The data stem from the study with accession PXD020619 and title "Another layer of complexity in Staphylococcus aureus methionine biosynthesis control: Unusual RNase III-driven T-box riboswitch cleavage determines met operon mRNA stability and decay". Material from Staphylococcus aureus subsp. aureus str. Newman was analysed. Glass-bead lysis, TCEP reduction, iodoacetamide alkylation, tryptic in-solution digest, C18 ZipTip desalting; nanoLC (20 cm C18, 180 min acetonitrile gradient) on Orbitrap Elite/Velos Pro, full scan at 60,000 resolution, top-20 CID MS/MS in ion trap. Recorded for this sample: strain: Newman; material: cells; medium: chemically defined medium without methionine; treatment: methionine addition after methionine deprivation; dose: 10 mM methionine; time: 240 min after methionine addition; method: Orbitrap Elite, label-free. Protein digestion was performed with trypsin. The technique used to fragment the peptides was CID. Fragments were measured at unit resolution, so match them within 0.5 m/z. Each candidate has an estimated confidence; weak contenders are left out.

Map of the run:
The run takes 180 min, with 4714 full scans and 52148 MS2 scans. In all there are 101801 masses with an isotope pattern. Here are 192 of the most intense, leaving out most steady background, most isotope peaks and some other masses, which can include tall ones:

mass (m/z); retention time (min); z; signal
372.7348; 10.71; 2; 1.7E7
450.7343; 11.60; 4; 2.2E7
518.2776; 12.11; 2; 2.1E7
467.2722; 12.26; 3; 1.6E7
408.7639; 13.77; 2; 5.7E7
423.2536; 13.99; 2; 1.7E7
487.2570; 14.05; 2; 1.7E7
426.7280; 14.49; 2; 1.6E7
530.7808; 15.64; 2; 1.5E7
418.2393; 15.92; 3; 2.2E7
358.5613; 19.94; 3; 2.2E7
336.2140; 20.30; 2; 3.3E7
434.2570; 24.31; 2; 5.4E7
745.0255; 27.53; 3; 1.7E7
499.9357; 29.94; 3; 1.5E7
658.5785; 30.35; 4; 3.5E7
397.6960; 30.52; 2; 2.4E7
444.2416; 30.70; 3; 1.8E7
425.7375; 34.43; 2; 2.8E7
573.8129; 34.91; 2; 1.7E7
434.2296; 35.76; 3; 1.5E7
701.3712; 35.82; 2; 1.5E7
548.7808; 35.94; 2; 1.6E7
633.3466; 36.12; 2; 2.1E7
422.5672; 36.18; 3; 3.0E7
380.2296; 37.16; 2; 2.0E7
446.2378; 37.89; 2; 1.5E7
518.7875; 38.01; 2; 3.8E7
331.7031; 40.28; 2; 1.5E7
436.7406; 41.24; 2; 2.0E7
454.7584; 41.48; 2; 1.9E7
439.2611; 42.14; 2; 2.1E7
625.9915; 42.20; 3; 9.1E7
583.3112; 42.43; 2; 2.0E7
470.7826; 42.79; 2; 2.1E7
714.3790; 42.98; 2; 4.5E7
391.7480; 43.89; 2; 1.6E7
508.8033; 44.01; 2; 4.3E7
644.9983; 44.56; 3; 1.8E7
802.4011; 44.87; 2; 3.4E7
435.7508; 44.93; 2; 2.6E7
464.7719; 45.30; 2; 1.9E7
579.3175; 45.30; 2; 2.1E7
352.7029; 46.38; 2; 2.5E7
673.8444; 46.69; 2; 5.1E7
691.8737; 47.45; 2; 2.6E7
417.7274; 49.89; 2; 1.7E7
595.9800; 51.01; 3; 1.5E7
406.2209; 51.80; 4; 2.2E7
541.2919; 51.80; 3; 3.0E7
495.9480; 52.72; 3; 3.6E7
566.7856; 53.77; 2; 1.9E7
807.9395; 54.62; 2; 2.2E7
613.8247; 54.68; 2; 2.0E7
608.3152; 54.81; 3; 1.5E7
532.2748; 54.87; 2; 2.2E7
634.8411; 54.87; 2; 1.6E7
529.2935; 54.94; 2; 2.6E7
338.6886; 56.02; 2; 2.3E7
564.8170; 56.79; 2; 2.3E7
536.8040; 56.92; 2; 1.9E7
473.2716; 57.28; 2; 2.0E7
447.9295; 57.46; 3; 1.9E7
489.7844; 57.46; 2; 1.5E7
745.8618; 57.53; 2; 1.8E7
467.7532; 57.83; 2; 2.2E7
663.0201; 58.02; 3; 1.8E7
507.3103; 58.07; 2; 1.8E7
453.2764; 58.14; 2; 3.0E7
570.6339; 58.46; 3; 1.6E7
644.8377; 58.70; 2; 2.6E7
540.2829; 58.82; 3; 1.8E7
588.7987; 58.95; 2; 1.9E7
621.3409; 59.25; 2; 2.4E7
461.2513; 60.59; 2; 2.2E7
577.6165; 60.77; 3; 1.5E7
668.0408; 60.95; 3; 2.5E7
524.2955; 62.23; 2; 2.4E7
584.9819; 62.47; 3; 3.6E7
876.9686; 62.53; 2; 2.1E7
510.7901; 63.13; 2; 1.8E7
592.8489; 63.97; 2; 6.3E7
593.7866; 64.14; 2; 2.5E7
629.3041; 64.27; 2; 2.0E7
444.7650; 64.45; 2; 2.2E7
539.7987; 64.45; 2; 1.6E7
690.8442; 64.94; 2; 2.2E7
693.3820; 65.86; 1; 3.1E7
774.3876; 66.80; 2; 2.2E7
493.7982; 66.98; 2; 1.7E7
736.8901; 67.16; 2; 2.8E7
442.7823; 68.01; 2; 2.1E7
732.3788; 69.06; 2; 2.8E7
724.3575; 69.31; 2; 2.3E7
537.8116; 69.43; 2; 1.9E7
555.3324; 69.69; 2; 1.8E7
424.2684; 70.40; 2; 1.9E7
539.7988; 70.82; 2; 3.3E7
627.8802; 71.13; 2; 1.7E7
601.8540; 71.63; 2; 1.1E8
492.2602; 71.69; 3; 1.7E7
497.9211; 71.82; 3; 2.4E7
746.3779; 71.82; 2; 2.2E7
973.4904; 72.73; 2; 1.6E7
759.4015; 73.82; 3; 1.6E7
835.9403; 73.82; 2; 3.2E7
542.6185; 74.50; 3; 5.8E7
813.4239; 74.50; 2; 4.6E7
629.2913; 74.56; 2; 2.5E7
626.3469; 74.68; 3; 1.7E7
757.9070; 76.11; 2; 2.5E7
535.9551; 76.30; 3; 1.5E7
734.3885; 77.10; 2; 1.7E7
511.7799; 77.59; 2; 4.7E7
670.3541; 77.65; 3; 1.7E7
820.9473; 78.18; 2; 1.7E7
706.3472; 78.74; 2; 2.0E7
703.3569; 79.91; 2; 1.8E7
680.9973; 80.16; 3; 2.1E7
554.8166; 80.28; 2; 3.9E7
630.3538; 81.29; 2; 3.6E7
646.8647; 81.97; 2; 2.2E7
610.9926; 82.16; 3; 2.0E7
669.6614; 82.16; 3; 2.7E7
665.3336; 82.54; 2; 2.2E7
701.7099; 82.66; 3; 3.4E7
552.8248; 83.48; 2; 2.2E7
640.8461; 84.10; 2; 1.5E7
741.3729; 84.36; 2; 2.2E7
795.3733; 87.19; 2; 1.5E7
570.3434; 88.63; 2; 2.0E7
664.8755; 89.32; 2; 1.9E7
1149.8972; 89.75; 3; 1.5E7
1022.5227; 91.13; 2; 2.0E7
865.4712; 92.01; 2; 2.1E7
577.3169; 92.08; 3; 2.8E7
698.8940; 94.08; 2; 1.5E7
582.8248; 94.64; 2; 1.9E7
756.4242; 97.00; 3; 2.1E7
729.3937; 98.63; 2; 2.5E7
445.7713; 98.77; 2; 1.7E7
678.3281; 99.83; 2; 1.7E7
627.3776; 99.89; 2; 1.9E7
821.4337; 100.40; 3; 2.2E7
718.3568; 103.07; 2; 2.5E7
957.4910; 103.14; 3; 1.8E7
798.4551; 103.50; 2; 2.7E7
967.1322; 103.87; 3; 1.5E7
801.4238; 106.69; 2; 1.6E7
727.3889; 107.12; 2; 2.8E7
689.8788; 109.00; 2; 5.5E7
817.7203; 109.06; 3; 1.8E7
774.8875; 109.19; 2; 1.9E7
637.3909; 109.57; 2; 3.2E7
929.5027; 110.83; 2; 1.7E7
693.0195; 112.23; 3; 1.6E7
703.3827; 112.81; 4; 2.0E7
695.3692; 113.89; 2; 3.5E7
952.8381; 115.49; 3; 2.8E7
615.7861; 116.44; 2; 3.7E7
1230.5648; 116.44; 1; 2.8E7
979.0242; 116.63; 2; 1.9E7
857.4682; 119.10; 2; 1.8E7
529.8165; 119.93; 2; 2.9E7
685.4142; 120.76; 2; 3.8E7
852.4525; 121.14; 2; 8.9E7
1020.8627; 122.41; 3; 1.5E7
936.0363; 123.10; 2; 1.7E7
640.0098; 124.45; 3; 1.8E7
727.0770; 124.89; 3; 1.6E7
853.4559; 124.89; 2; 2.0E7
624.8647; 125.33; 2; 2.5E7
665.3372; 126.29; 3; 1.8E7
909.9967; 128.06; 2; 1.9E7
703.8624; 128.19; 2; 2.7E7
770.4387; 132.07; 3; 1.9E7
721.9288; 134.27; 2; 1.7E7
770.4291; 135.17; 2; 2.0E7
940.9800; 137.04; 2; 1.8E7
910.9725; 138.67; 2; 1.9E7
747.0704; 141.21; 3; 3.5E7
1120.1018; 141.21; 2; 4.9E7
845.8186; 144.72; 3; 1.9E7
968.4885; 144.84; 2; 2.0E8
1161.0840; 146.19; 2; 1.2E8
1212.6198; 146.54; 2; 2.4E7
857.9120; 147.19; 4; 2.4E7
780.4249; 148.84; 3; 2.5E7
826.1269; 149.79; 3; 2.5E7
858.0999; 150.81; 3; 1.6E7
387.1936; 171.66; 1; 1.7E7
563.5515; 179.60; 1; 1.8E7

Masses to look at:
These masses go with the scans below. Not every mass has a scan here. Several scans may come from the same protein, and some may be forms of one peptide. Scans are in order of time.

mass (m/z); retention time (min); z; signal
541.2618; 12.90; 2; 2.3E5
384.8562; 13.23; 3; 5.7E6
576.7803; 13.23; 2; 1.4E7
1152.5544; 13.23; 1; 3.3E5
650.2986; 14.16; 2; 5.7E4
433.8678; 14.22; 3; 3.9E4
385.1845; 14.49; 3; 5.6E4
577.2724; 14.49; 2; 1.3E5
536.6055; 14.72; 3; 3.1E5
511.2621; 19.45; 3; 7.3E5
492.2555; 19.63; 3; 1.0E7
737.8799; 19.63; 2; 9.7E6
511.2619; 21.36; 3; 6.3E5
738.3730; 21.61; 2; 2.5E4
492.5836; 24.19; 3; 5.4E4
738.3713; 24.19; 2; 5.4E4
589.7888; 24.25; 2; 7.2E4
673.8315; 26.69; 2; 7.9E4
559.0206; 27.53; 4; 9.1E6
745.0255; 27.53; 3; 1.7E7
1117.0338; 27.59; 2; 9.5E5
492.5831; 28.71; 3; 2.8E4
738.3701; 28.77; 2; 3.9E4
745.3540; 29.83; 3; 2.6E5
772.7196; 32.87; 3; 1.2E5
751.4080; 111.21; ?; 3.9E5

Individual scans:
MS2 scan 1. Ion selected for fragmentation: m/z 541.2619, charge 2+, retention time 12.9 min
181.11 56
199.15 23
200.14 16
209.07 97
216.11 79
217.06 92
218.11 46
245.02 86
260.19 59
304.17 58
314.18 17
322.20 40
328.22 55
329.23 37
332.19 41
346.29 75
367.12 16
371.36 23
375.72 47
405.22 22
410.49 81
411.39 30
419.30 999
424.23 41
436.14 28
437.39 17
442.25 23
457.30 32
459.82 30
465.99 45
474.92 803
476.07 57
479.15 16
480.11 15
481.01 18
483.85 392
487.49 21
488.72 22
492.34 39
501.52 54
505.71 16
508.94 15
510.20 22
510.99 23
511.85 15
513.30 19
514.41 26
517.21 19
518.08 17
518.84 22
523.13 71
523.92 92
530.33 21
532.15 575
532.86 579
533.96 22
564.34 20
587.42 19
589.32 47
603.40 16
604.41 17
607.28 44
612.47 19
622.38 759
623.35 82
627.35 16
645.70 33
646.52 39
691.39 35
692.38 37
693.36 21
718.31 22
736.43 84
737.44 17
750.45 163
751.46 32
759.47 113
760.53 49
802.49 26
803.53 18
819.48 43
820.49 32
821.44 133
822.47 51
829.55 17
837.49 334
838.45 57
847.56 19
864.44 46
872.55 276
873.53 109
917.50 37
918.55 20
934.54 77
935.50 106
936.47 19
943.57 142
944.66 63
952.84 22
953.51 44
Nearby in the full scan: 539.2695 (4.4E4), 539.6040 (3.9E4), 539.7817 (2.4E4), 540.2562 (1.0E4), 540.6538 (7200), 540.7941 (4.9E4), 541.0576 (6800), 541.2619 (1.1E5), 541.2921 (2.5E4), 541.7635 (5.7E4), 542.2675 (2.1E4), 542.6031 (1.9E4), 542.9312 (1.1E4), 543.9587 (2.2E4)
Fragment ions:
346.29,y3+
622.38,y5+
750.45,y6+
837.49,y7+
419.30,y7++
483.85,y8++
245.02,b2+
332.19,b3+
607.28,b5+
736.43,b6+
864.44,b7+
935.50,b8+
328.22,y3-H2O+
457.30,y4-H2O+
819.48,y7-H2O+
410.49,y7-H2O++
474.92,y8-H2O++
442.25,b4-H2O+
589.32,b5-H2O+
718.31,b6-H2O+
917.50,b8-H2O+
217.06,a2+
304.17,a3+
532.15,parent-H2O++
623.35,y5+ isotope
737.44,b6+ isotope
751.46,y6+ isotope
838.45,y7+ isotope
918.55,b8-H2O+ isotope
936.47,b8+ isotope
Peptide call: DESKFEQAK, 99%

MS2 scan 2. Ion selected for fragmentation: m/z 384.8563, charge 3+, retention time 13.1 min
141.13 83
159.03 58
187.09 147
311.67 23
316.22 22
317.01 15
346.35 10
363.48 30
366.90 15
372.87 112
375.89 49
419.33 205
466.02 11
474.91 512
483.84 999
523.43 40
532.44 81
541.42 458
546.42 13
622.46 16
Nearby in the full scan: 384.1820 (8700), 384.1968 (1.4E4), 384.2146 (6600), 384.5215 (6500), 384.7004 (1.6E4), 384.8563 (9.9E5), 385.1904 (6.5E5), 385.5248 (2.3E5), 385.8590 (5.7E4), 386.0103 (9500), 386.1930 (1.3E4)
Relative to scan 1, this peptide measures about 71.04 Da heavier. Recurring here: scan 1's y5+, y7++ and y8++. Moved by the same mass: scan 1's b2+ to 316.22 (b3+ here).
Fragment ions:
622.46,y5+
311.67,y5++
375.89,y6++
419.33,y7++
483.84,y8++
541.42,y9++
187.09,b2+
316.22,b3+
532.44,y9-H2O++
474.91,y8-H2O++ or y4+
Peptide call: ADESKFEQAK, 99%

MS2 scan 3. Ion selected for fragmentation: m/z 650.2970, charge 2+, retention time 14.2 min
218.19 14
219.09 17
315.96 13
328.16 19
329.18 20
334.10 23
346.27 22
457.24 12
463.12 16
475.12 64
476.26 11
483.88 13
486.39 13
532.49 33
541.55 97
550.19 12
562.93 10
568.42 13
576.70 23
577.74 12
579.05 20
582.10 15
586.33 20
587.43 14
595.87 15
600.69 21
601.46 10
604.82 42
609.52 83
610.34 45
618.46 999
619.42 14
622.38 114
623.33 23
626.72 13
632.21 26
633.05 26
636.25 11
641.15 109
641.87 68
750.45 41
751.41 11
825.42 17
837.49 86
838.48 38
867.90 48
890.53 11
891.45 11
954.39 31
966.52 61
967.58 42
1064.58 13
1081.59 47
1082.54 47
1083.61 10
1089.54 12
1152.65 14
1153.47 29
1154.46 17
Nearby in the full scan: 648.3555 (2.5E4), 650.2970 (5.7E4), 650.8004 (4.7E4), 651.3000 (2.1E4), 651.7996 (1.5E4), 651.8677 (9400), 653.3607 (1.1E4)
Relative to scan 2, this peptide measures about 147.03 Da heavier. Shared peaks include that scan's y5+ and y9++. Moved by the same mass: that scan's b2+ to 334.10 (b3+ here).
Fragment ions:
346.27,y3+
622.38,y5+
750.45,y6+
837.49,y7+
966.52,y8+
1081.59,y9+
541.55,y9++
334.10,b3+
954.39,b8+
1153.47,b10+
641.15,parent-H2O++
623.33,y5+ isotope
751.41,y6+ isotope
838.48,y7+ isotope
967.58,y8+ isotope
1154.46,b10+ isotope
Peptide call: M(+15.99)ADESKFEQAK, 99%

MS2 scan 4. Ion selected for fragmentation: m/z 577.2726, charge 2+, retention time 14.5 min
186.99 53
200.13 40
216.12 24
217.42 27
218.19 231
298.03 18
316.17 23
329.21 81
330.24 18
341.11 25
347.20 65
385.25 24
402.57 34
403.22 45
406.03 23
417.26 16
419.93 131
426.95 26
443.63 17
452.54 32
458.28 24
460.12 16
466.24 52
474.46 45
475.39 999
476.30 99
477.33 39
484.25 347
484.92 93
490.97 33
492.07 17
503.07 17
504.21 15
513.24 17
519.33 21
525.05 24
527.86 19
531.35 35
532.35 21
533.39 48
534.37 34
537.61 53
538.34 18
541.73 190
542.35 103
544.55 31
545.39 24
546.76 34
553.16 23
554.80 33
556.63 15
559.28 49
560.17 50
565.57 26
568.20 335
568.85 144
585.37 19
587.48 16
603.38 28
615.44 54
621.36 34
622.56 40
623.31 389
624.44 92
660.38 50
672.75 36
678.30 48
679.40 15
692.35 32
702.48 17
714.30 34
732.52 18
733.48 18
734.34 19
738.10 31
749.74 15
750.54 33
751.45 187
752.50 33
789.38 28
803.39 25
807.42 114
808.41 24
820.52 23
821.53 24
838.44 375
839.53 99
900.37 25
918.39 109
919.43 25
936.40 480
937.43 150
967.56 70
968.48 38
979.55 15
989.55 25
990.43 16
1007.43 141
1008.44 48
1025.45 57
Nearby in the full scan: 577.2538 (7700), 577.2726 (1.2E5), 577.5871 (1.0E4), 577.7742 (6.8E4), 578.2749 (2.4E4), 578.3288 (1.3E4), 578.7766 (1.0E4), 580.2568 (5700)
Relative to scan 2, the neutral mass is about 0.98 Da heavier. The peaks in common include that scan's b3+, y8++ and y9++.
Fragment ions:
218.19,y2+
347.20,y3+
476.30,y4+
623.31,y5+
751.45,y6+
838.44,y7+
419.93,y7++
967.56,y8+
484.25,y8++
541.73,y9++
316.17,b3+
403.22,b4+
531.35,b5+
678.30,b6+
807.42,b7+
936.40,b8+
1007.43,b9+
200.13,y2-H2O+
329.21,y3-H2O+
458.28,y4-H2O+
820.52,y7-H2O+
475.39,y8-H2O++
385.25,b4-H2O+
660.38,b6-H2O+
789.38,b7-H2O+
918.39,b8-H2O+
568.20,parent-H2O++
477.33,y4+ isotope
624.44,y5+ isotope
679.40,b6+ isotope
752.50,y6+ isotope
808.41,b7+ isotope
839.53,y7+ isotope
937.43,b8+ isotope
968.48,y8+ isotope
1008.44,b9+ isotope
Peptide call: ADESKFEQ(+0.98)AK, 99%

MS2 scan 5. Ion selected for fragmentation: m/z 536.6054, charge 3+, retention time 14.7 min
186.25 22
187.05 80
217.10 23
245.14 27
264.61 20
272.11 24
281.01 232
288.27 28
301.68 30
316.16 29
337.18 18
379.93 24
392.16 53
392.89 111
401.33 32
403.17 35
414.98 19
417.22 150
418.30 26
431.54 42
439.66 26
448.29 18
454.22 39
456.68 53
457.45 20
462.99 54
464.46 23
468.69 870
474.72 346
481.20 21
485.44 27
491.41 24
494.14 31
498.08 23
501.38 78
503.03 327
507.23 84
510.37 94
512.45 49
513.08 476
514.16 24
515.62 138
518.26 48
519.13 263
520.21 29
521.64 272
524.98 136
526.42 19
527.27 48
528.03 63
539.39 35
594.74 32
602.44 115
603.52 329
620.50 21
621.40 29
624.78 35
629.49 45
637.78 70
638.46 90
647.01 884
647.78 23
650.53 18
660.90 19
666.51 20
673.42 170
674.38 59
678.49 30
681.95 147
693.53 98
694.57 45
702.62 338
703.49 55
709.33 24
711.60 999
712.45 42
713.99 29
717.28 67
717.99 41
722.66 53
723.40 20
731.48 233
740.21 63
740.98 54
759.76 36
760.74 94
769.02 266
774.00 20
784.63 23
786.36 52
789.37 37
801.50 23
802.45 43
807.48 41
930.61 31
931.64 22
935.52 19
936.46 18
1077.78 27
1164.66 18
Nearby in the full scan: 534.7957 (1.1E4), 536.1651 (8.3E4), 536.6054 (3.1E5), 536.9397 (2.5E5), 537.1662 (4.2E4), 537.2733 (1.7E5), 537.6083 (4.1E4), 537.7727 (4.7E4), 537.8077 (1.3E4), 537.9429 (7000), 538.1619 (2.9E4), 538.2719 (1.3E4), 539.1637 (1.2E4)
Against scan 2, the neutral mass is about 455.25 Da heavier. Recurring here: scan 2's b2+ and b3+. Shifted by that mass, divided by the ion's charge: scan 2's y5++ to 539.39 (y9++ here), y6++ to 603.52 (y10++ here), y7++ to 647.01 (y11++ here), y8++ to 711.60 (y12++ here), y9++ to 769.02 (y13++ here).
Fragment ions:
417.22,y4+
602.44,y5+
673.42,y6+
801.50,y7+
401.33,y7++
930.61,y8+
539.39,y9++
603.52,y10++
647.01,y11++
711.60,y12++
474.72,y12+++
769.02,y13++
513.08,y13+++
187.05,b2+
316.16,b3+
403.17,b4+
807.48,b7+
935.52,b8+
468.69,b8++
681.95,b12++
731.48,b13++
702.62,y12-H2O++
418.30,y4+ isotope
674.38,y6+ isotope
931.64,y8+ isotope
Peptide call: ADESKFEQAK(+57.02)GNVK, 70%; or other, 30%

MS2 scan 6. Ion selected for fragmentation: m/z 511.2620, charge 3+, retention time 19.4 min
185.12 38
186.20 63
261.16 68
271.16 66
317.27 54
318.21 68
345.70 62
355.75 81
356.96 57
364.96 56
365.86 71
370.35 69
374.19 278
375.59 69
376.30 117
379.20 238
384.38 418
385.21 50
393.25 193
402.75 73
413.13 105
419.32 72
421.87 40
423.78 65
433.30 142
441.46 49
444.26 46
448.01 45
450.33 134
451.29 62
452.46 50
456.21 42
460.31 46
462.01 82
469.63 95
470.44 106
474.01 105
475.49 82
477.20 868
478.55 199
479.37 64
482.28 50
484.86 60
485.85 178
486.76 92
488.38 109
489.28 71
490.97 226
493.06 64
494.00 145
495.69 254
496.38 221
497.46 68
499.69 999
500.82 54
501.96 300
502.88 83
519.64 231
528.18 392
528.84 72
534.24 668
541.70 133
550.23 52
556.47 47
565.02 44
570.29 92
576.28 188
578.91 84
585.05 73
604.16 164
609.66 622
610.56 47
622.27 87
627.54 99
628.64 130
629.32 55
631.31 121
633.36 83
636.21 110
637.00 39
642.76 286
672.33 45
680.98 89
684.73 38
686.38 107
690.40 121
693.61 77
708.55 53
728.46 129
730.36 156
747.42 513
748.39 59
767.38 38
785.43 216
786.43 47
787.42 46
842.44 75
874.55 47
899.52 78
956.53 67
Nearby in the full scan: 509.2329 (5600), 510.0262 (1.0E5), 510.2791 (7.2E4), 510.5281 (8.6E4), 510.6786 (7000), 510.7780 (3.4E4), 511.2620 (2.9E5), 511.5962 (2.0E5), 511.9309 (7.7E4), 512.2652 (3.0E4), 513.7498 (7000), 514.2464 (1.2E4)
Fragment ions:
261.16,y2+
376.30,y3+
477.20,y4+
576.28,y5+
690.40,y6+
747.42,y7+
374.19,y7++
423.78,y8++
631.31,y11++
680.98,y12++
271.16,b3+
456.21,b4+
686.38,b6+
785.43,b7+
393.25,b7++
842.44,b8+
956.53,b9+
528.18,b10++
578.91,b11++
636.21,b12++
384.38,b7-H2O++
627.54,b12-H2O++
748.39,y7+ isotope
786.43,b7+ isotope
Peptide call: GNVK(+57.02)ETVGNVTDNK, 65%; or GNVKE(+57.02)TVGNVTDNK, 5%; or other, 30%
The fragments leave the site open.

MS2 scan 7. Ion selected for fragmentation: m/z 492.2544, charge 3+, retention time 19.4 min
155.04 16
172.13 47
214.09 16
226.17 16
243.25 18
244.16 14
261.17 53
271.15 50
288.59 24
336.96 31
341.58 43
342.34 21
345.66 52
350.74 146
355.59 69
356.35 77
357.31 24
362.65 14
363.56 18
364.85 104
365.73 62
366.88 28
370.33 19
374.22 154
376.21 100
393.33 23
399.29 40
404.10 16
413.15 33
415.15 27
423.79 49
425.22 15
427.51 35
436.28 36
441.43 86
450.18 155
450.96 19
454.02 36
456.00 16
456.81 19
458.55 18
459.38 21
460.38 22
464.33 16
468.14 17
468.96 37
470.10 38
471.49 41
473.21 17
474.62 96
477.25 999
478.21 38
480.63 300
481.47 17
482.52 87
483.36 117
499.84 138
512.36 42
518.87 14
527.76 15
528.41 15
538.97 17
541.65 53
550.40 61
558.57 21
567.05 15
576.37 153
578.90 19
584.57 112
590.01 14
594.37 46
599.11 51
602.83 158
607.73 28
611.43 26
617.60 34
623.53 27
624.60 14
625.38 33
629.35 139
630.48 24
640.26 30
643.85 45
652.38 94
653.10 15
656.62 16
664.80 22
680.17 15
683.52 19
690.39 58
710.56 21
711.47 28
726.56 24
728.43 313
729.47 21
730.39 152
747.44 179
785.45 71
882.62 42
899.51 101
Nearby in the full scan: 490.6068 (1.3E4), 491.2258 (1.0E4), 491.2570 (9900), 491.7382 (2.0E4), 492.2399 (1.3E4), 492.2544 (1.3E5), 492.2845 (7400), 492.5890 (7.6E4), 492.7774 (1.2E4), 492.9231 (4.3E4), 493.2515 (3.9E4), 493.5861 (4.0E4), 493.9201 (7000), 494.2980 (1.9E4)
Fragment ions:
261.17,y2+
376.21,y3+
477.25,y4+
576.37,y5+
690.39,y6+
747.44,y7+
374.22,y7++
423.79,y8++
474.62,y9++
602.83,y11++
652.38,y12++
172.13,b2+
271.15,b3+
399.29,b4+
629.35,b6+
728.43,b7+
364.85,b7++
785.45,b8+
393.33,b8++
899.51,b9+
450.18,b9++
499.84,b10++
550.40,b11++
730.39,y7-NH3+
441.43,b9-H2O++
478.21,y4+ isotope
630.48,b6+ isotope
729.47,b7+ isotope
Peptide call: GNVKETVGNVTDNK, 99%

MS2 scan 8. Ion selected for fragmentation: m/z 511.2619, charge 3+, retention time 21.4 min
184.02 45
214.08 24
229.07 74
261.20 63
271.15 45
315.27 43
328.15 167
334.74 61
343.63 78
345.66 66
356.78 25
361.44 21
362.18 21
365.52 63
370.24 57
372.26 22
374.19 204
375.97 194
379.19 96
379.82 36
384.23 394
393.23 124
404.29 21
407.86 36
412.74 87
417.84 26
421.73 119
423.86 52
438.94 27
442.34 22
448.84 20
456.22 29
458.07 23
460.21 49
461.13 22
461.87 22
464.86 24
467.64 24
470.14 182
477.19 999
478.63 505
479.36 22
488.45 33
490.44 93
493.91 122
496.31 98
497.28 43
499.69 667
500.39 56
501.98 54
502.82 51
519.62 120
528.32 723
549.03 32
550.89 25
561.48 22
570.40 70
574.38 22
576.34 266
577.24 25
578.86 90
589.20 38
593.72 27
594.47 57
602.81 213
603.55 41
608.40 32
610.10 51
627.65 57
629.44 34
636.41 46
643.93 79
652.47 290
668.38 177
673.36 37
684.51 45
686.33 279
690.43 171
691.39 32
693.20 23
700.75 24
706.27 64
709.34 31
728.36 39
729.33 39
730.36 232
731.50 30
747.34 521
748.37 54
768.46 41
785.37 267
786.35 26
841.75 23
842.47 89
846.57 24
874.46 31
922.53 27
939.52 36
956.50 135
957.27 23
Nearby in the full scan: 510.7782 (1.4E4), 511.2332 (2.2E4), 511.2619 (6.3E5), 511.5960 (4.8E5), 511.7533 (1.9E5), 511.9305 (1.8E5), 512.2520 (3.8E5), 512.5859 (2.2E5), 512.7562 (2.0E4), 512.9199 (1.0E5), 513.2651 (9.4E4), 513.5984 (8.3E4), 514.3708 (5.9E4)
Against scan 7, the neutral mass is about 57.02 Da heavier. The peaks in common include that scan's y2+, y4+, y5+, y6+, y7+, y7++, y11++ and y12++. Moved by the same mass: scan 7's b2+ to 229.07, b3+ to 328.15, b4+ to 456.22, b6+ to 686.33, b7+ to 785.37.
Fragment ions:
261.20,y2+
477.19,y4+
576.34,y5+
690.43,y6+
747.34,y7+
374.19,y7++
602.81,y11++
652.47,y12++
229.07,b2+
328.15,b3+
456.22,b4+
686.33,b6+
785.37,b7+
393.23,b7++
842.47,b8+
421.73,b8++
956.50,b9+
478.63,b9++
528.32,b10++
578.86,b11++
730.36,y7-NH3+
668.38,b6-H2O+
384.23,b7-H2O++
412.74,b8-H2O++
577.24,y5+ isotope
691.39,y6+ isotope
731.50,y7-NH3+ isotope
748.37,y7+ isotope
786.35,b7+ isotope
Peptide call: (+57.02)-GNVKETVGNVTDNK, 80%; or other, 20%

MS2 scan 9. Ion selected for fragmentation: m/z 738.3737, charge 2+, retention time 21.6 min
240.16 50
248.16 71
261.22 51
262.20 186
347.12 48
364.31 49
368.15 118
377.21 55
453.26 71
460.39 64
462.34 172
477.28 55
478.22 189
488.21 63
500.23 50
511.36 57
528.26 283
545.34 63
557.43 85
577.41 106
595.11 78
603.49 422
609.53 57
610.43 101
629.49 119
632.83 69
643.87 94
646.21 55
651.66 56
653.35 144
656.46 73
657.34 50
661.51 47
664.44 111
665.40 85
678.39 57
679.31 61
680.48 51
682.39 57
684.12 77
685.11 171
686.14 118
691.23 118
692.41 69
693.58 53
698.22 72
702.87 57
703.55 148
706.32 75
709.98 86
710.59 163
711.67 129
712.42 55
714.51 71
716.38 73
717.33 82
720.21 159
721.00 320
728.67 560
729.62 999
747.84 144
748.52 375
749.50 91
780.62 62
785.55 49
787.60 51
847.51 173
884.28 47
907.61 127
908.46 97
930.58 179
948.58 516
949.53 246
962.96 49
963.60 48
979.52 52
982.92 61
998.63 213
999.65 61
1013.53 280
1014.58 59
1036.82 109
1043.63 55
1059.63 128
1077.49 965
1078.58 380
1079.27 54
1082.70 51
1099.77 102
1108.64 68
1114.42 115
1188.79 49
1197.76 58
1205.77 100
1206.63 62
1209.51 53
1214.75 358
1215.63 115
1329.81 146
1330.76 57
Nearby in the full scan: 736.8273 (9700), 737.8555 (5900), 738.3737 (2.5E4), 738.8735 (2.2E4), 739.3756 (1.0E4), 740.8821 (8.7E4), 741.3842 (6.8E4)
Fragment ions:
262.20,y2+
377.21,y3+
478.22,y4+
577.41,y5+
691.23,y6+
748.52,y7+
847.51,y8+
948.58,y9+
1077.49,y10+
1205.77,y11+
603.49,y11++
709.98,y13++
528.26,b5+
629.49,b6+
785.55,b8+
998.63,b10+
1099.77,b11+
1214.75,b12+
1329.81,b13+
460.39,y4-H2O+
930.58,y9-H2O+
1059.63,y10-H2O+
511.36,b5-NH3+
1082.70,b11-NH3+
1197.76,b12-NH3+
729.62,parent-H2O++
692.41,y6+ isotope
749.50,y7+ isotope
949.53,y9+ isotope
999.65,b10+ isotope
1078.58,y10+ isotope
1206.63,y11+ isotope
1215.63,b12+ isotope
1330.76,b13+ isotope
Peptide call: GNVKETVGNVTDN(+0.98)K, 98%

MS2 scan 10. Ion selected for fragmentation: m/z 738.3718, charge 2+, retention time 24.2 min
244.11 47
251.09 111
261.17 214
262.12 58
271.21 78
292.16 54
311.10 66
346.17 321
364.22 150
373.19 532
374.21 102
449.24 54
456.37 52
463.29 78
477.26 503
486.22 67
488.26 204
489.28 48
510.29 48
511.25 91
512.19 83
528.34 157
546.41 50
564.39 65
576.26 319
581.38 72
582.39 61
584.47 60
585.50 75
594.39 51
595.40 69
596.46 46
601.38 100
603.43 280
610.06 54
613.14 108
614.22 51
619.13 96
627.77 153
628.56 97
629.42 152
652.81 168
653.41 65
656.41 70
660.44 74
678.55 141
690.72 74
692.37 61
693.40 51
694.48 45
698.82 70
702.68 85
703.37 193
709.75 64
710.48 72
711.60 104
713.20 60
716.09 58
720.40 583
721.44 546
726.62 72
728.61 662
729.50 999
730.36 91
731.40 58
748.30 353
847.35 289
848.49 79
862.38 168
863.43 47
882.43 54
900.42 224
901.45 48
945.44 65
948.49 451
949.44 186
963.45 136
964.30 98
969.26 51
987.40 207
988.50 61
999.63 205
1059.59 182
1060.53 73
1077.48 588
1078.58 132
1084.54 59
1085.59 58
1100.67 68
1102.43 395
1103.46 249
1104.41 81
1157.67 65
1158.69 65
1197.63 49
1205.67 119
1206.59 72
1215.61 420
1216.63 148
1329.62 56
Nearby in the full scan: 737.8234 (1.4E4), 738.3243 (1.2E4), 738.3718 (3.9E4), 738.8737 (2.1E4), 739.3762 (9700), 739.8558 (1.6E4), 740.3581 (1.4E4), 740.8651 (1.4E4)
The same precursor as scan 9, but 3 min later. A modification may sit on another residue here, which would move the fragments between the two sites. The peaks in common include scan 9's b6+, b13+, y7+, y8+, y9+, y10+, y11+ and y11++.
Fragment ions:
261.17,y2+
477.26,y4+
576.26,y5+
748.30,y7+
847.35,y8+
948.49,y9+
1077.48,y10+
1205.67,y11+
603.43,y11++
652.81,y12++
271.21,b3+
528.34,b5+
629.42,b6+
900.42,b9+
999.63,b10+
1100.67,b11+
1215.61,b12+
1329.62,b13+
244.11,y2-NH3+
1059.59,y10-H2O+
510.29,b5-H2O+
511.25,b5-NH3+
710.48,b7-H2O+
882.43,b9-H2O+
1197.63,b12-H2O+
601.38,a6+
729.50,parent-H2O++
848.49,y8+ isotope
901.45,b9+ isotope
949.44,y9+ isotope
1078.58,y10+ isotope
1206.59,y11+ isotope
1216.63,b12+ isotope
Peptide call: GNVKETVGN(+0.98)VTDNK, 95%

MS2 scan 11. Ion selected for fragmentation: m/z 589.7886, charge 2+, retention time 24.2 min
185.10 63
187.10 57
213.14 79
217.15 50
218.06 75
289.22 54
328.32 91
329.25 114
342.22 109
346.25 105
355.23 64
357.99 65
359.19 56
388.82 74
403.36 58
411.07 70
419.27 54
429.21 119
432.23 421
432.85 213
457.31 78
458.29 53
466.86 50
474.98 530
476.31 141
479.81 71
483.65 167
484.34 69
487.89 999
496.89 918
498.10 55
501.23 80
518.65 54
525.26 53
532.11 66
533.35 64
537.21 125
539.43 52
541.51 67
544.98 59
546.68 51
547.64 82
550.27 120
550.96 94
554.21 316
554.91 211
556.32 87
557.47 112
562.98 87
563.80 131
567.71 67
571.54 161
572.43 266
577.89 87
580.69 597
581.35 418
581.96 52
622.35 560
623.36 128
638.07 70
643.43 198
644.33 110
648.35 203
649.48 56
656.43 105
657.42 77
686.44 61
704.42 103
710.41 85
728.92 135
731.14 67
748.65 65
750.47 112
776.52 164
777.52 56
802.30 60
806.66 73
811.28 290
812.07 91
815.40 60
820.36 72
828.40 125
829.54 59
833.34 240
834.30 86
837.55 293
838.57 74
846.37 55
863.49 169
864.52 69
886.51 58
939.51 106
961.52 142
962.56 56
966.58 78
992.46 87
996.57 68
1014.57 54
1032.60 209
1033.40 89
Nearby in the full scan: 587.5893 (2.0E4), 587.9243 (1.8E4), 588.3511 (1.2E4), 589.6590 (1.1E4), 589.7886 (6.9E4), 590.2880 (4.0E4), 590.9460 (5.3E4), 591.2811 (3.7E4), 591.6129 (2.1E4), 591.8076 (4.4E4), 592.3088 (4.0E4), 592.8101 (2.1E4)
Fragment ions:
218.06,y2+
346.25,y3+
622.35,y5+
750.47,y6+
837.55,y7+
966.58,y8+
213.14,b2+
342.22,b3+
429.21,b4+
557.47,b5+
704.42,b6+
833.34,b7+
961.52,b8+
1032.60,b9+
328.32,y3-H2O+
329.25,y3-NH3+
457.31,y4-H2O+
539.43,b5-H2O+
686.44,b6-H2O+
815.40,b7-H2O+
1014.57,b9-H2O+
185.10,a2+
474.98,y8-H2O++ or y4+
580.69,parent-H2O++
623.36,y5+ isotope
834.30,b7+ isotope
838.57,y7+ isotope
962.56,b8+ isotope
Peptide call: (+26.02)-ADESKFEQAK, 45%; or other, 55%

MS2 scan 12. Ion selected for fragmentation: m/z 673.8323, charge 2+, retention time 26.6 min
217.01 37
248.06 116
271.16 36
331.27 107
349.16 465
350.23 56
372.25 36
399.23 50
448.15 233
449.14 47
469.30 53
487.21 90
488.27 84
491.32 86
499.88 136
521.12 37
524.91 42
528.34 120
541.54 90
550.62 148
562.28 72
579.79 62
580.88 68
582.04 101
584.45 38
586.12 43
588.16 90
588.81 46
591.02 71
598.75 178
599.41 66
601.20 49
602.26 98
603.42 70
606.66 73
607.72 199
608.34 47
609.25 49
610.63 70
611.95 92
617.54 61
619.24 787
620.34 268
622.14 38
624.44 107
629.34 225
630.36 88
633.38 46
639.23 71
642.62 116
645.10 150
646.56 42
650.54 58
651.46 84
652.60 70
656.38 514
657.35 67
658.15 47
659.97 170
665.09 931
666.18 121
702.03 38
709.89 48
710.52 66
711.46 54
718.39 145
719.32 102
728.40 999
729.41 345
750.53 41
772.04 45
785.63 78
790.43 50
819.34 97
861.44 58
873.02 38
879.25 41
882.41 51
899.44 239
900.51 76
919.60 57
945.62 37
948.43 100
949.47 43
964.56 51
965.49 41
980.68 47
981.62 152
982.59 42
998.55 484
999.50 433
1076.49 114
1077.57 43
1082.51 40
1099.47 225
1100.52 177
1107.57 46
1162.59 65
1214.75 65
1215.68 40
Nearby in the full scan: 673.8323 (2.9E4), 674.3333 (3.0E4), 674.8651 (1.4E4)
Against scan 7, the neutral mass is about 128.09 Da lighter. Recurring here: scan 7's b3+, b4+, b6+, b7+, b9+ and b10++. Shifted by that mass: that scan's y3+ to 248.06 (y2+ here), y4+ to 349.16 (y3+ here), y5+ to 448.15 (y4+ here), y6+ to 562.28 (y5+ here), y7+ to 619.24 (y6+ here).
Fragment ions:
248.06,y2+
349.16,y3+
448.15,y4+
562.28,y5+
619.24,y6+
718.39,y7+
819.34,y8+
948.43,y9+
1076.49,y10+
271.16,b3+
399.23,b4+
528.34,b5+
629.34,b6+
728.40,b7+
899.44,b9+
998.55,b10+
499.88,b10++
1099.47,b11+
1214.75,b12+
602.26,y6-NH3+
882.41,b9-NH3+
1082.51,b11-NH3+
665.09,parent-H2O++
350.23,y3+ isotope
449.14,y4+ isotope
620.34,y6+ isotope
630.36,b6+ isotope
729.41,b7+ isotope
900.51,b9+ isotope
949.47,y9+ isotope
1077.57,y10+ isotope
1100.52,b11+ isotope
1215.68,b12+ isotope
Peptide call: GNVKETVGNVTDN, 99%

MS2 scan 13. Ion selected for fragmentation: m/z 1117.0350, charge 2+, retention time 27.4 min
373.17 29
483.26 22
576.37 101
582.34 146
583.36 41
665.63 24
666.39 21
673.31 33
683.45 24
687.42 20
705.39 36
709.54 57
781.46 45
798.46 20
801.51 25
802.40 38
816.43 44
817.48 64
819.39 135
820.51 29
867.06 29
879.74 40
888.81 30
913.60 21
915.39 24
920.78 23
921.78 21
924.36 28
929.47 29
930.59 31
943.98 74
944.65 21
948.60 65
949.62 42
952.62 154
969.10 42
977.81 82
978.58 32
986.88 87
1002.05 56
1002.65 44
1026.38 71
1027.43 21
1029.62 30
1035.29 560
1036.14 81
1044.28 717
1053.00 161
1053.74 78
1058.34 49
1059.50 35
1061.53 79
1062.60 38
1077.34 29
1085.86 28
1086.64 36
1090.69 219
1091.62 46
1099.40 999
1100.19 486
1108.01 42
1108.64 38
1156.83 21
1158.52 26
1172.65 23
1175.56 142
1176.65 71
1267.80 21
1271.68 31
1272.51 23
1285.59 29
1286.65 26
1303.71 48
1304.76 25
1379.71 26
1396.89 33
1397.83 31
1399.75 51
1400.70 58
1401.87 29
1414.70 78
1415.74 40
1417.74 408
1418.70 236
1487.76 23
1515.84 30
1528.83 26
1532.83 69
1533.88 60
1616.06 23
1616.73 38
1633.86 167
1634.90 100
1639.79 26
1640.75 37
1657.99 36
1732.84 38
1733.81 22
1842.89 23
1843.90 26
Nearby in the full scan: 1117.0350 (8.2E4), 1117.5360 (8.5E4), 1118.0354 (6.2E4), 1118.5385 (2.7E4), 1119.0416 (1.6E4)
Fragment ions:
576.37,y5+
705.39,y6+
819.39,y7+
948.60,y8+
1061.53,y9+
1175.56,y10+
1303.71,y11+
1417.74,y12+
1532.83,y13+
1633.86,y14+
1732.84,y15+
952.62,y17++
1002.05,y18++
1053.00,y19++
816.43,b8+
1172.65,b11+
1414.70,b13+
1528.83,b14+
1842.89,b17+
986.88,b18++
1044.28,b19++
373.17,y3-H2O+
687.42,y6-H2O+
802.40,y7-NH3+
1158.52,y10-NH3+
1399.75,y12-H2O+
1400.70,y12-NH3+
1616.73,y14-NH3+
483.26,b5-H2O+
582.34,b6-H2O+
683.45,b7-H2O+
798.46,b8-H2O+
1639.79,b15-H2O+
1640.75,b15-NH3+
1035.29,b19-H2O++
673.31,a7+
820.51,y7+ isotope
949.62,y8+ isotope
1062.60,y9+ isotope
1176.65,y10+ isotope
1304.76,y11+ isotope
1401.87,y12-NH3+ isotope
1415.74,b13+ isotope
1418.70,y12+ isotope
1533.88,y13+ isotope
1634.90,y14+ isotope
1733.81,y15+ isotope
1843.90,b17+ isotope
Peptide call: ETVGNVTDNKNLENEGKEDK, 99%

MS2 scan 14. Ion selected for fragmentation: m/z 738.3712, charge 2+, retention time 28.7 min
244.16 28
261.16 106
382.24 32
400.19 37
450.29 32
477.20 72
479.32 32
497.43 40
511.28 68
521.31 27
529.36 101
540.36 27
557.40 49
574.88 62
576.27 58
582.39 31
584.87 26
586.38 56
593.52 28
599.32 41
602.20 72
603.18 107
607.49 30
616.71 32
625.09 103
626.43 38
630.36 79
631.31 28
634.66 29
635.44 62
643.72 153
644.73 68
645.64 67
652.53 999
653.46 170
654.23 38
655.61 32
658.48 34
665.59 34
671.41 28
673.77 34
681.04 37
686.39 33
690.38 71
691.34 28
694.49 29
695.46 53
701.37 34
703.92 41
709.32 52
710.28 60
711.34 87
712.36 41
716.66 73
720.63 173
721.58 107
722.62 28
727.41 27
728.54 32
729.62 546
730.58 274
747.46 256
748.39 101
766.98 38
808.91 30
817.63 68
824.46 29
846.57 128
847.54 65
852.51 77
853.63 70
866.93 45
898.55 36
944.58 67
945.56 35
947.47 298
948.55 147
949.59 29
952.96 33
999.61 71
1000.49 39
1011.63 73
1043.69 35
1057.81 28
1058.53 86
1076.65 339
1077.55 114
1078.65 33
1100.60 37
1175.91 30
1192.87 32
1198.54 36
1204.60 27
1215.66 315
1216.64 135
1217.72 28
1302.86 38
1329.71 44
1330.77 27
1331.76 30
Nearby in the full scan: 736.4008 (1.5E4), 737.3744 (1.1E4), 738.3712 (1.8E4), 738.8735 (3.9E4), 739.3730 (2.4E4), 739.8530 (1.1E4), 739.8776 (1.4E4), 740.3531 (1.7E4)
The same precursor as scan 10, but 4 min later. A modification may sit on another residue here, which would move the fragments between the two sites. The peaks in common include that scan's b10+, b11+, b12+, b13+, y2+, y11++ and y12++.
Fragment ions:
261.16,y2+
690.38,y6+
747.46,y7+
846.57,y8+
947.47,y9+
1076.65,y10+
1204.60,y11+
603.18,y11++
652.53,y12++
529.36,b5+
630.36,b6+
999.61,b10+
1100.60,b11+
1215.66,b12+
1329.71,b13+
1058.53,y10-H2O+
643.72,y12-H2O++
382.24,b4-H2O+
511.28,b5-H2O+
711.34,b7-H2O+
729.62,parent-H2O++
631.31,b6+ isotope
691.34,y6+ isotope
748.39,y7+ isotope
847.54,y8+ isotope
948.55,y9+ isotope
1000.49,b10+ isotope
1077.55,y10+ isotope
1216.64,b12+ isotope
1330.77,b13+ isotope
Peptide call: GN(+0.98)VKETVGNVTDNK, 95%

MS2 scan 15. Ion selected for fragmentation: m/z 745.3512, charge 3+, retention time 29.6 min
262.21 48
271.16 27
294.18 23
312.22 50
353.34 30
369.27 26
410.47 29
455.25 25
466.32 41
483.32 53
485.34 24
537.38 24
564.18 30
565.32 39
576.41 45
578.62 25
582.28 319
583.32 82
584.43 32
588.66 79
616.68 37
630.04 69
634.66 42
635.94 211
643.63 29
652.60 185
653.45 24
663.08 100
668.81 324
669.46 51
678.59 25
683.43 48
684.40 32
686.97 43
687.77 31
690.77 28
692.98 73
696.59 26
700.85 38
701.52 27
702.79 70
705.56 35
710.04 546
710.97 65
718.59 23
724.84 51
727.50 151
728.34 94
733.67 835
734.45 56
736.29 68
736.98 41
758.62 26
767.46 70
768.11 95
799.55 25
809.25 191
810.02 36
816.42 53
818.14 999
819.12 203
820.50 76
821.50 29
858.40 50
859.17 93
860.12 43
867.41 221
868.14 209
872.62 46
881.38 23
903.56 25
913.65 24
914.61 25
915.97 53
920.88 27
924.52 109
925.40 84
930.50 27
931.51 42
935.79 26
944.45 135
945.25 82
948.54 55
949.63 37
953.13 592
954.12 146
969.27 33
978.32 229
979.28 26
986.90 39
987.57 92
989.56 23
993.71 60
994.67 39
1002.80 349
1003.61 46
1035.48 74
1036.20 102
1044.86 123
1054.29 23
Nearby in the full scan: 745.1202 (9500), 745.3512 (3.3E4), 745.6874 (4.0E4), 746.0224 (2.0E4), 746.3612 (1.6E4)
Fragment ions:
262.21,y2+
576.41,y5+
948.54,y8+
652.60,y11++
710.04,y12++
818.14,y14++
867.41,y15++
924.52,y16++
953.13,y17++
635.94,y17+++
1002.80,y18++
668.81,y18+++
816.42,b8+
1044.86,b19++
582.28,b6-H2O+
949.63,y8+ isotope
Peptide call: ETVGNVTDN(+0.98)KNLENEGKEDK, 45%; or ETVGNVTDNKN(+0.98)LENEGKEDK, 25%; or ETVGNVTDNKNLEN(+0.98)EGKEDK, 25%
The fragments leave the site open.

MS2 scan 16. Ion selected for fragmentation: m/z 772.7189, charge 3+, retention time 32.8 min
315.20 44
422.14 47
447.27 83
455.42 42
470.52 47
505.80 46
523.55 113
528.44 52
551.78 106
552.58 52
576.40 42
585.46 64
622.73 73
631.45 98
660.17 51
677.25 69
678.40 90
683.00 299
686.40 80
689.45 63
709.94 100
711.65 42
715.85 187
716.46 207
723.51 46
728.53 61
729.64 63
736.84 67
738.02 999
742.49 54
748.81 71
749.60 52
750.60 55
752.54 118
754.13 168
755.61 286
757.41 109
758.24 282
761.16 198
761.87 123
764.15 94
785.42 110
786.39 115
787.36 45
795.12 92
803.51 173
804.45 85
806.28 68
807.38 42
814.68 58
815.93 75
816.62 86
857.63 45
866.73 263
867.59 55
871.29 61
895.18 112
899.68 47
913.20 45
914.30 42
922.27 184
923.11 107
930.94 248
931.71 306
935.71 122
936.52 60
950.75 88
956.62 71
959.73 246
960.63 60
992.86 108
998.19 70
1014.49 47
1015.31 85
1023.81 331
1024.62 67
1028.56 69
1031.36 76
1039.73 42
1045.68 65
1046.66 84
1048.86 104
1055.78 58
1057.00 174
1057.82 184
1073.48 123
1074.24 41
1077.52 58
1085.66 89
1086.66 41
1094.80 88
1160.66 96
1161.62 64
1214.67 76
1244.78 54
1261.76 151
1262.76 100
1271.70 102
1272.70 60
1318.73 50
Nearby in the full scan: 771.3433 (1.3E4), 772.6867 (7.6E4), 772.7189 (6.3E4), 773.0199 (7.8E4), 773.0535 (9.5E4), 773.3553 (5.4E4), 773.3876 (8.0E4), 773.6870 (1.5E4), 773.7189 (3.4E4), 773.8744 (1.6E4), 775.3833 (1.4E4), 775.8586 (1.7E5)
Fragment ions:
447.27,y4+
576.40,y5+
689.45,y6+
803.51,y7+
931.71,y8+
1045.68,y9+
523.55,y9++
1160.66,y10+
1261.76,y11+
631.45,y11++
738.02,y13++
866.73,y16++
930.94,y17++
1023.81,y18++
683.00,y18+++
1073.48,y19++
754.13,y20+++
585.46,b5+
686.40,b6+
956.62,b9+
1055.78,b10+
528.44,b10++
1271.70,b12+
871.29,b16++
935.71,b17++
992.86,b18++
1057.00,b19++
1085.66,b20++
786.39,y7-NH3+
785.42,b7+ or y7-H2O+
787.36,y7-NH3+ isotope
804.45,y7+ isotope
1161.62,y10+ isotope
1262.76,y11+ isotope
1272.70,b12+ isotope
Peptide call: GNVK(+57.02)ETVGNVTDNKNLENEGK, 45%; or (+57.02)-GNVKETVGNVTDNKNLENEGK, 20%; or GNVKE(+57.02)TVGNVTDNKNLENEGK, 10%; or other, 25%
The fragments leave the site open.

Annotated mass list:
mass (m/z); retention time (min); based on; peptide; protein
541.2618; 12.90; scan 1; DESKFEQAK; SAV0840
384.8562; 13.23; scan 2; ADESKFEQAK; SAV0840
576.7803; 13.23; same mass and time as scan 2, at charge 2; ADESKFEQAK; SAV0840
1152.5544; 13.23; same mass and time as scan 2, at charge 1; ADESKFEQAK; SAV0840
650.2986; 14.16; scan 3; M(+15.99)ADESKFEQAK; SAV0840
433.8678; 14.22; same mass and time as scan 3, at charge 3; M(+15.99)ADESKFEQAK; SAV0840
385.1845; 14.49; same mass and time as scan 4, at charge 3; ADESKFEQ(+0.98)AK; SAV0840
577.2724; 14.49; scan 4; ADESKFEQ(+0.98)AK; SAV0840
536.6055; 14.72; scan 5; ADESKFEQAK(+57.02)GNVK (uncertain); SAV0840, if the peptide is right
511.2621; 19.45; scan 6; GNVK(+57.02)ETVGNVTDNK (uncertain); SAV0840 (or a close relative), if the peptide is right
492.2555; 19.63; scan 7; GNVKETVGNVTDNK; SAV0840 (or a close relative)
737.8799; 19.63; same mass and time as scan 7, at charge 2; GNVKETVGNVTDNK; SAV0840 (or a close relative)
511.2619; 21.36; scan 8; (+57.02)-GNVKETVGNVTDNK (uncertain); SAV0840 (or a close relative), if the peptide is right
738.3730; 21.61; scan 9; GNVKETVGNVTDN(+0.98)K; SAV0840 (or a close relative)
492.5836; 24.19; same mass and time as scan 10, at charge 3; GNVKETVGN(+0.98)VTDNK; SAV0840 (or a close relative)
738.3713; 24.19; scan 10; GNVKETVGN(+0.98)VTDNK; SAV0840 (or a close relative)
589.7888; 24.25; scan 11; (+26.02)-ADESKFEQAK (only a guess); SAV0840, if the peptide is right
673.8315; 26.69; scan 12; GNVKETVGNVTDN; SAV0840 (or a close relative)
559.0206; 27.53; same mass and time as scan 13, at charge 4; ETVGNVTDNKNLENEGKEDK; SAV0840
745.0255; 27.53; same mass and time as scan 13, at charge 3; ETVGNVTDNKNLENEGKEDK; SAV0840
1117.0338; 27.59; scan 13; ETVGNVTDNKNLENEGKEDK; SAV0840
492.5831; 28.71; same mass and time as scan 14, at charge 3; GN(+0.98)VKETVGNVTDNK; SAV0840 (or a close relative)
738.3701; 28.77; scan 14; GN(+0.98)VKETVGNVTDNK; SAV0840 (or a close relative)
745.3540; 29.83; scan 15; ETVGNVTDN(+0.98)KNLENEGKEDK (site uncertain); SAV0840
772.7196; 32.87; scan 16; GNVK(+57.02)ETVGNVTDNKNLENEGK (only a guess); SAV0840, if the peptide is right
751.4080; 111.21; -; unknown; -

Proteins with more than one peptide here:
- Scans 1, 2, 3, 4, 7, 9, 10, 12, 13, 14 and 15: 6 peptides of UPF0337 protein SAV0840 (SAV0840, Q99VG5). These scans cover residues 1-35 of its 64 residues. 2 of the peptides could also come from a close relative. Scans 5, 6, 8, 11 and 16 may belong here too.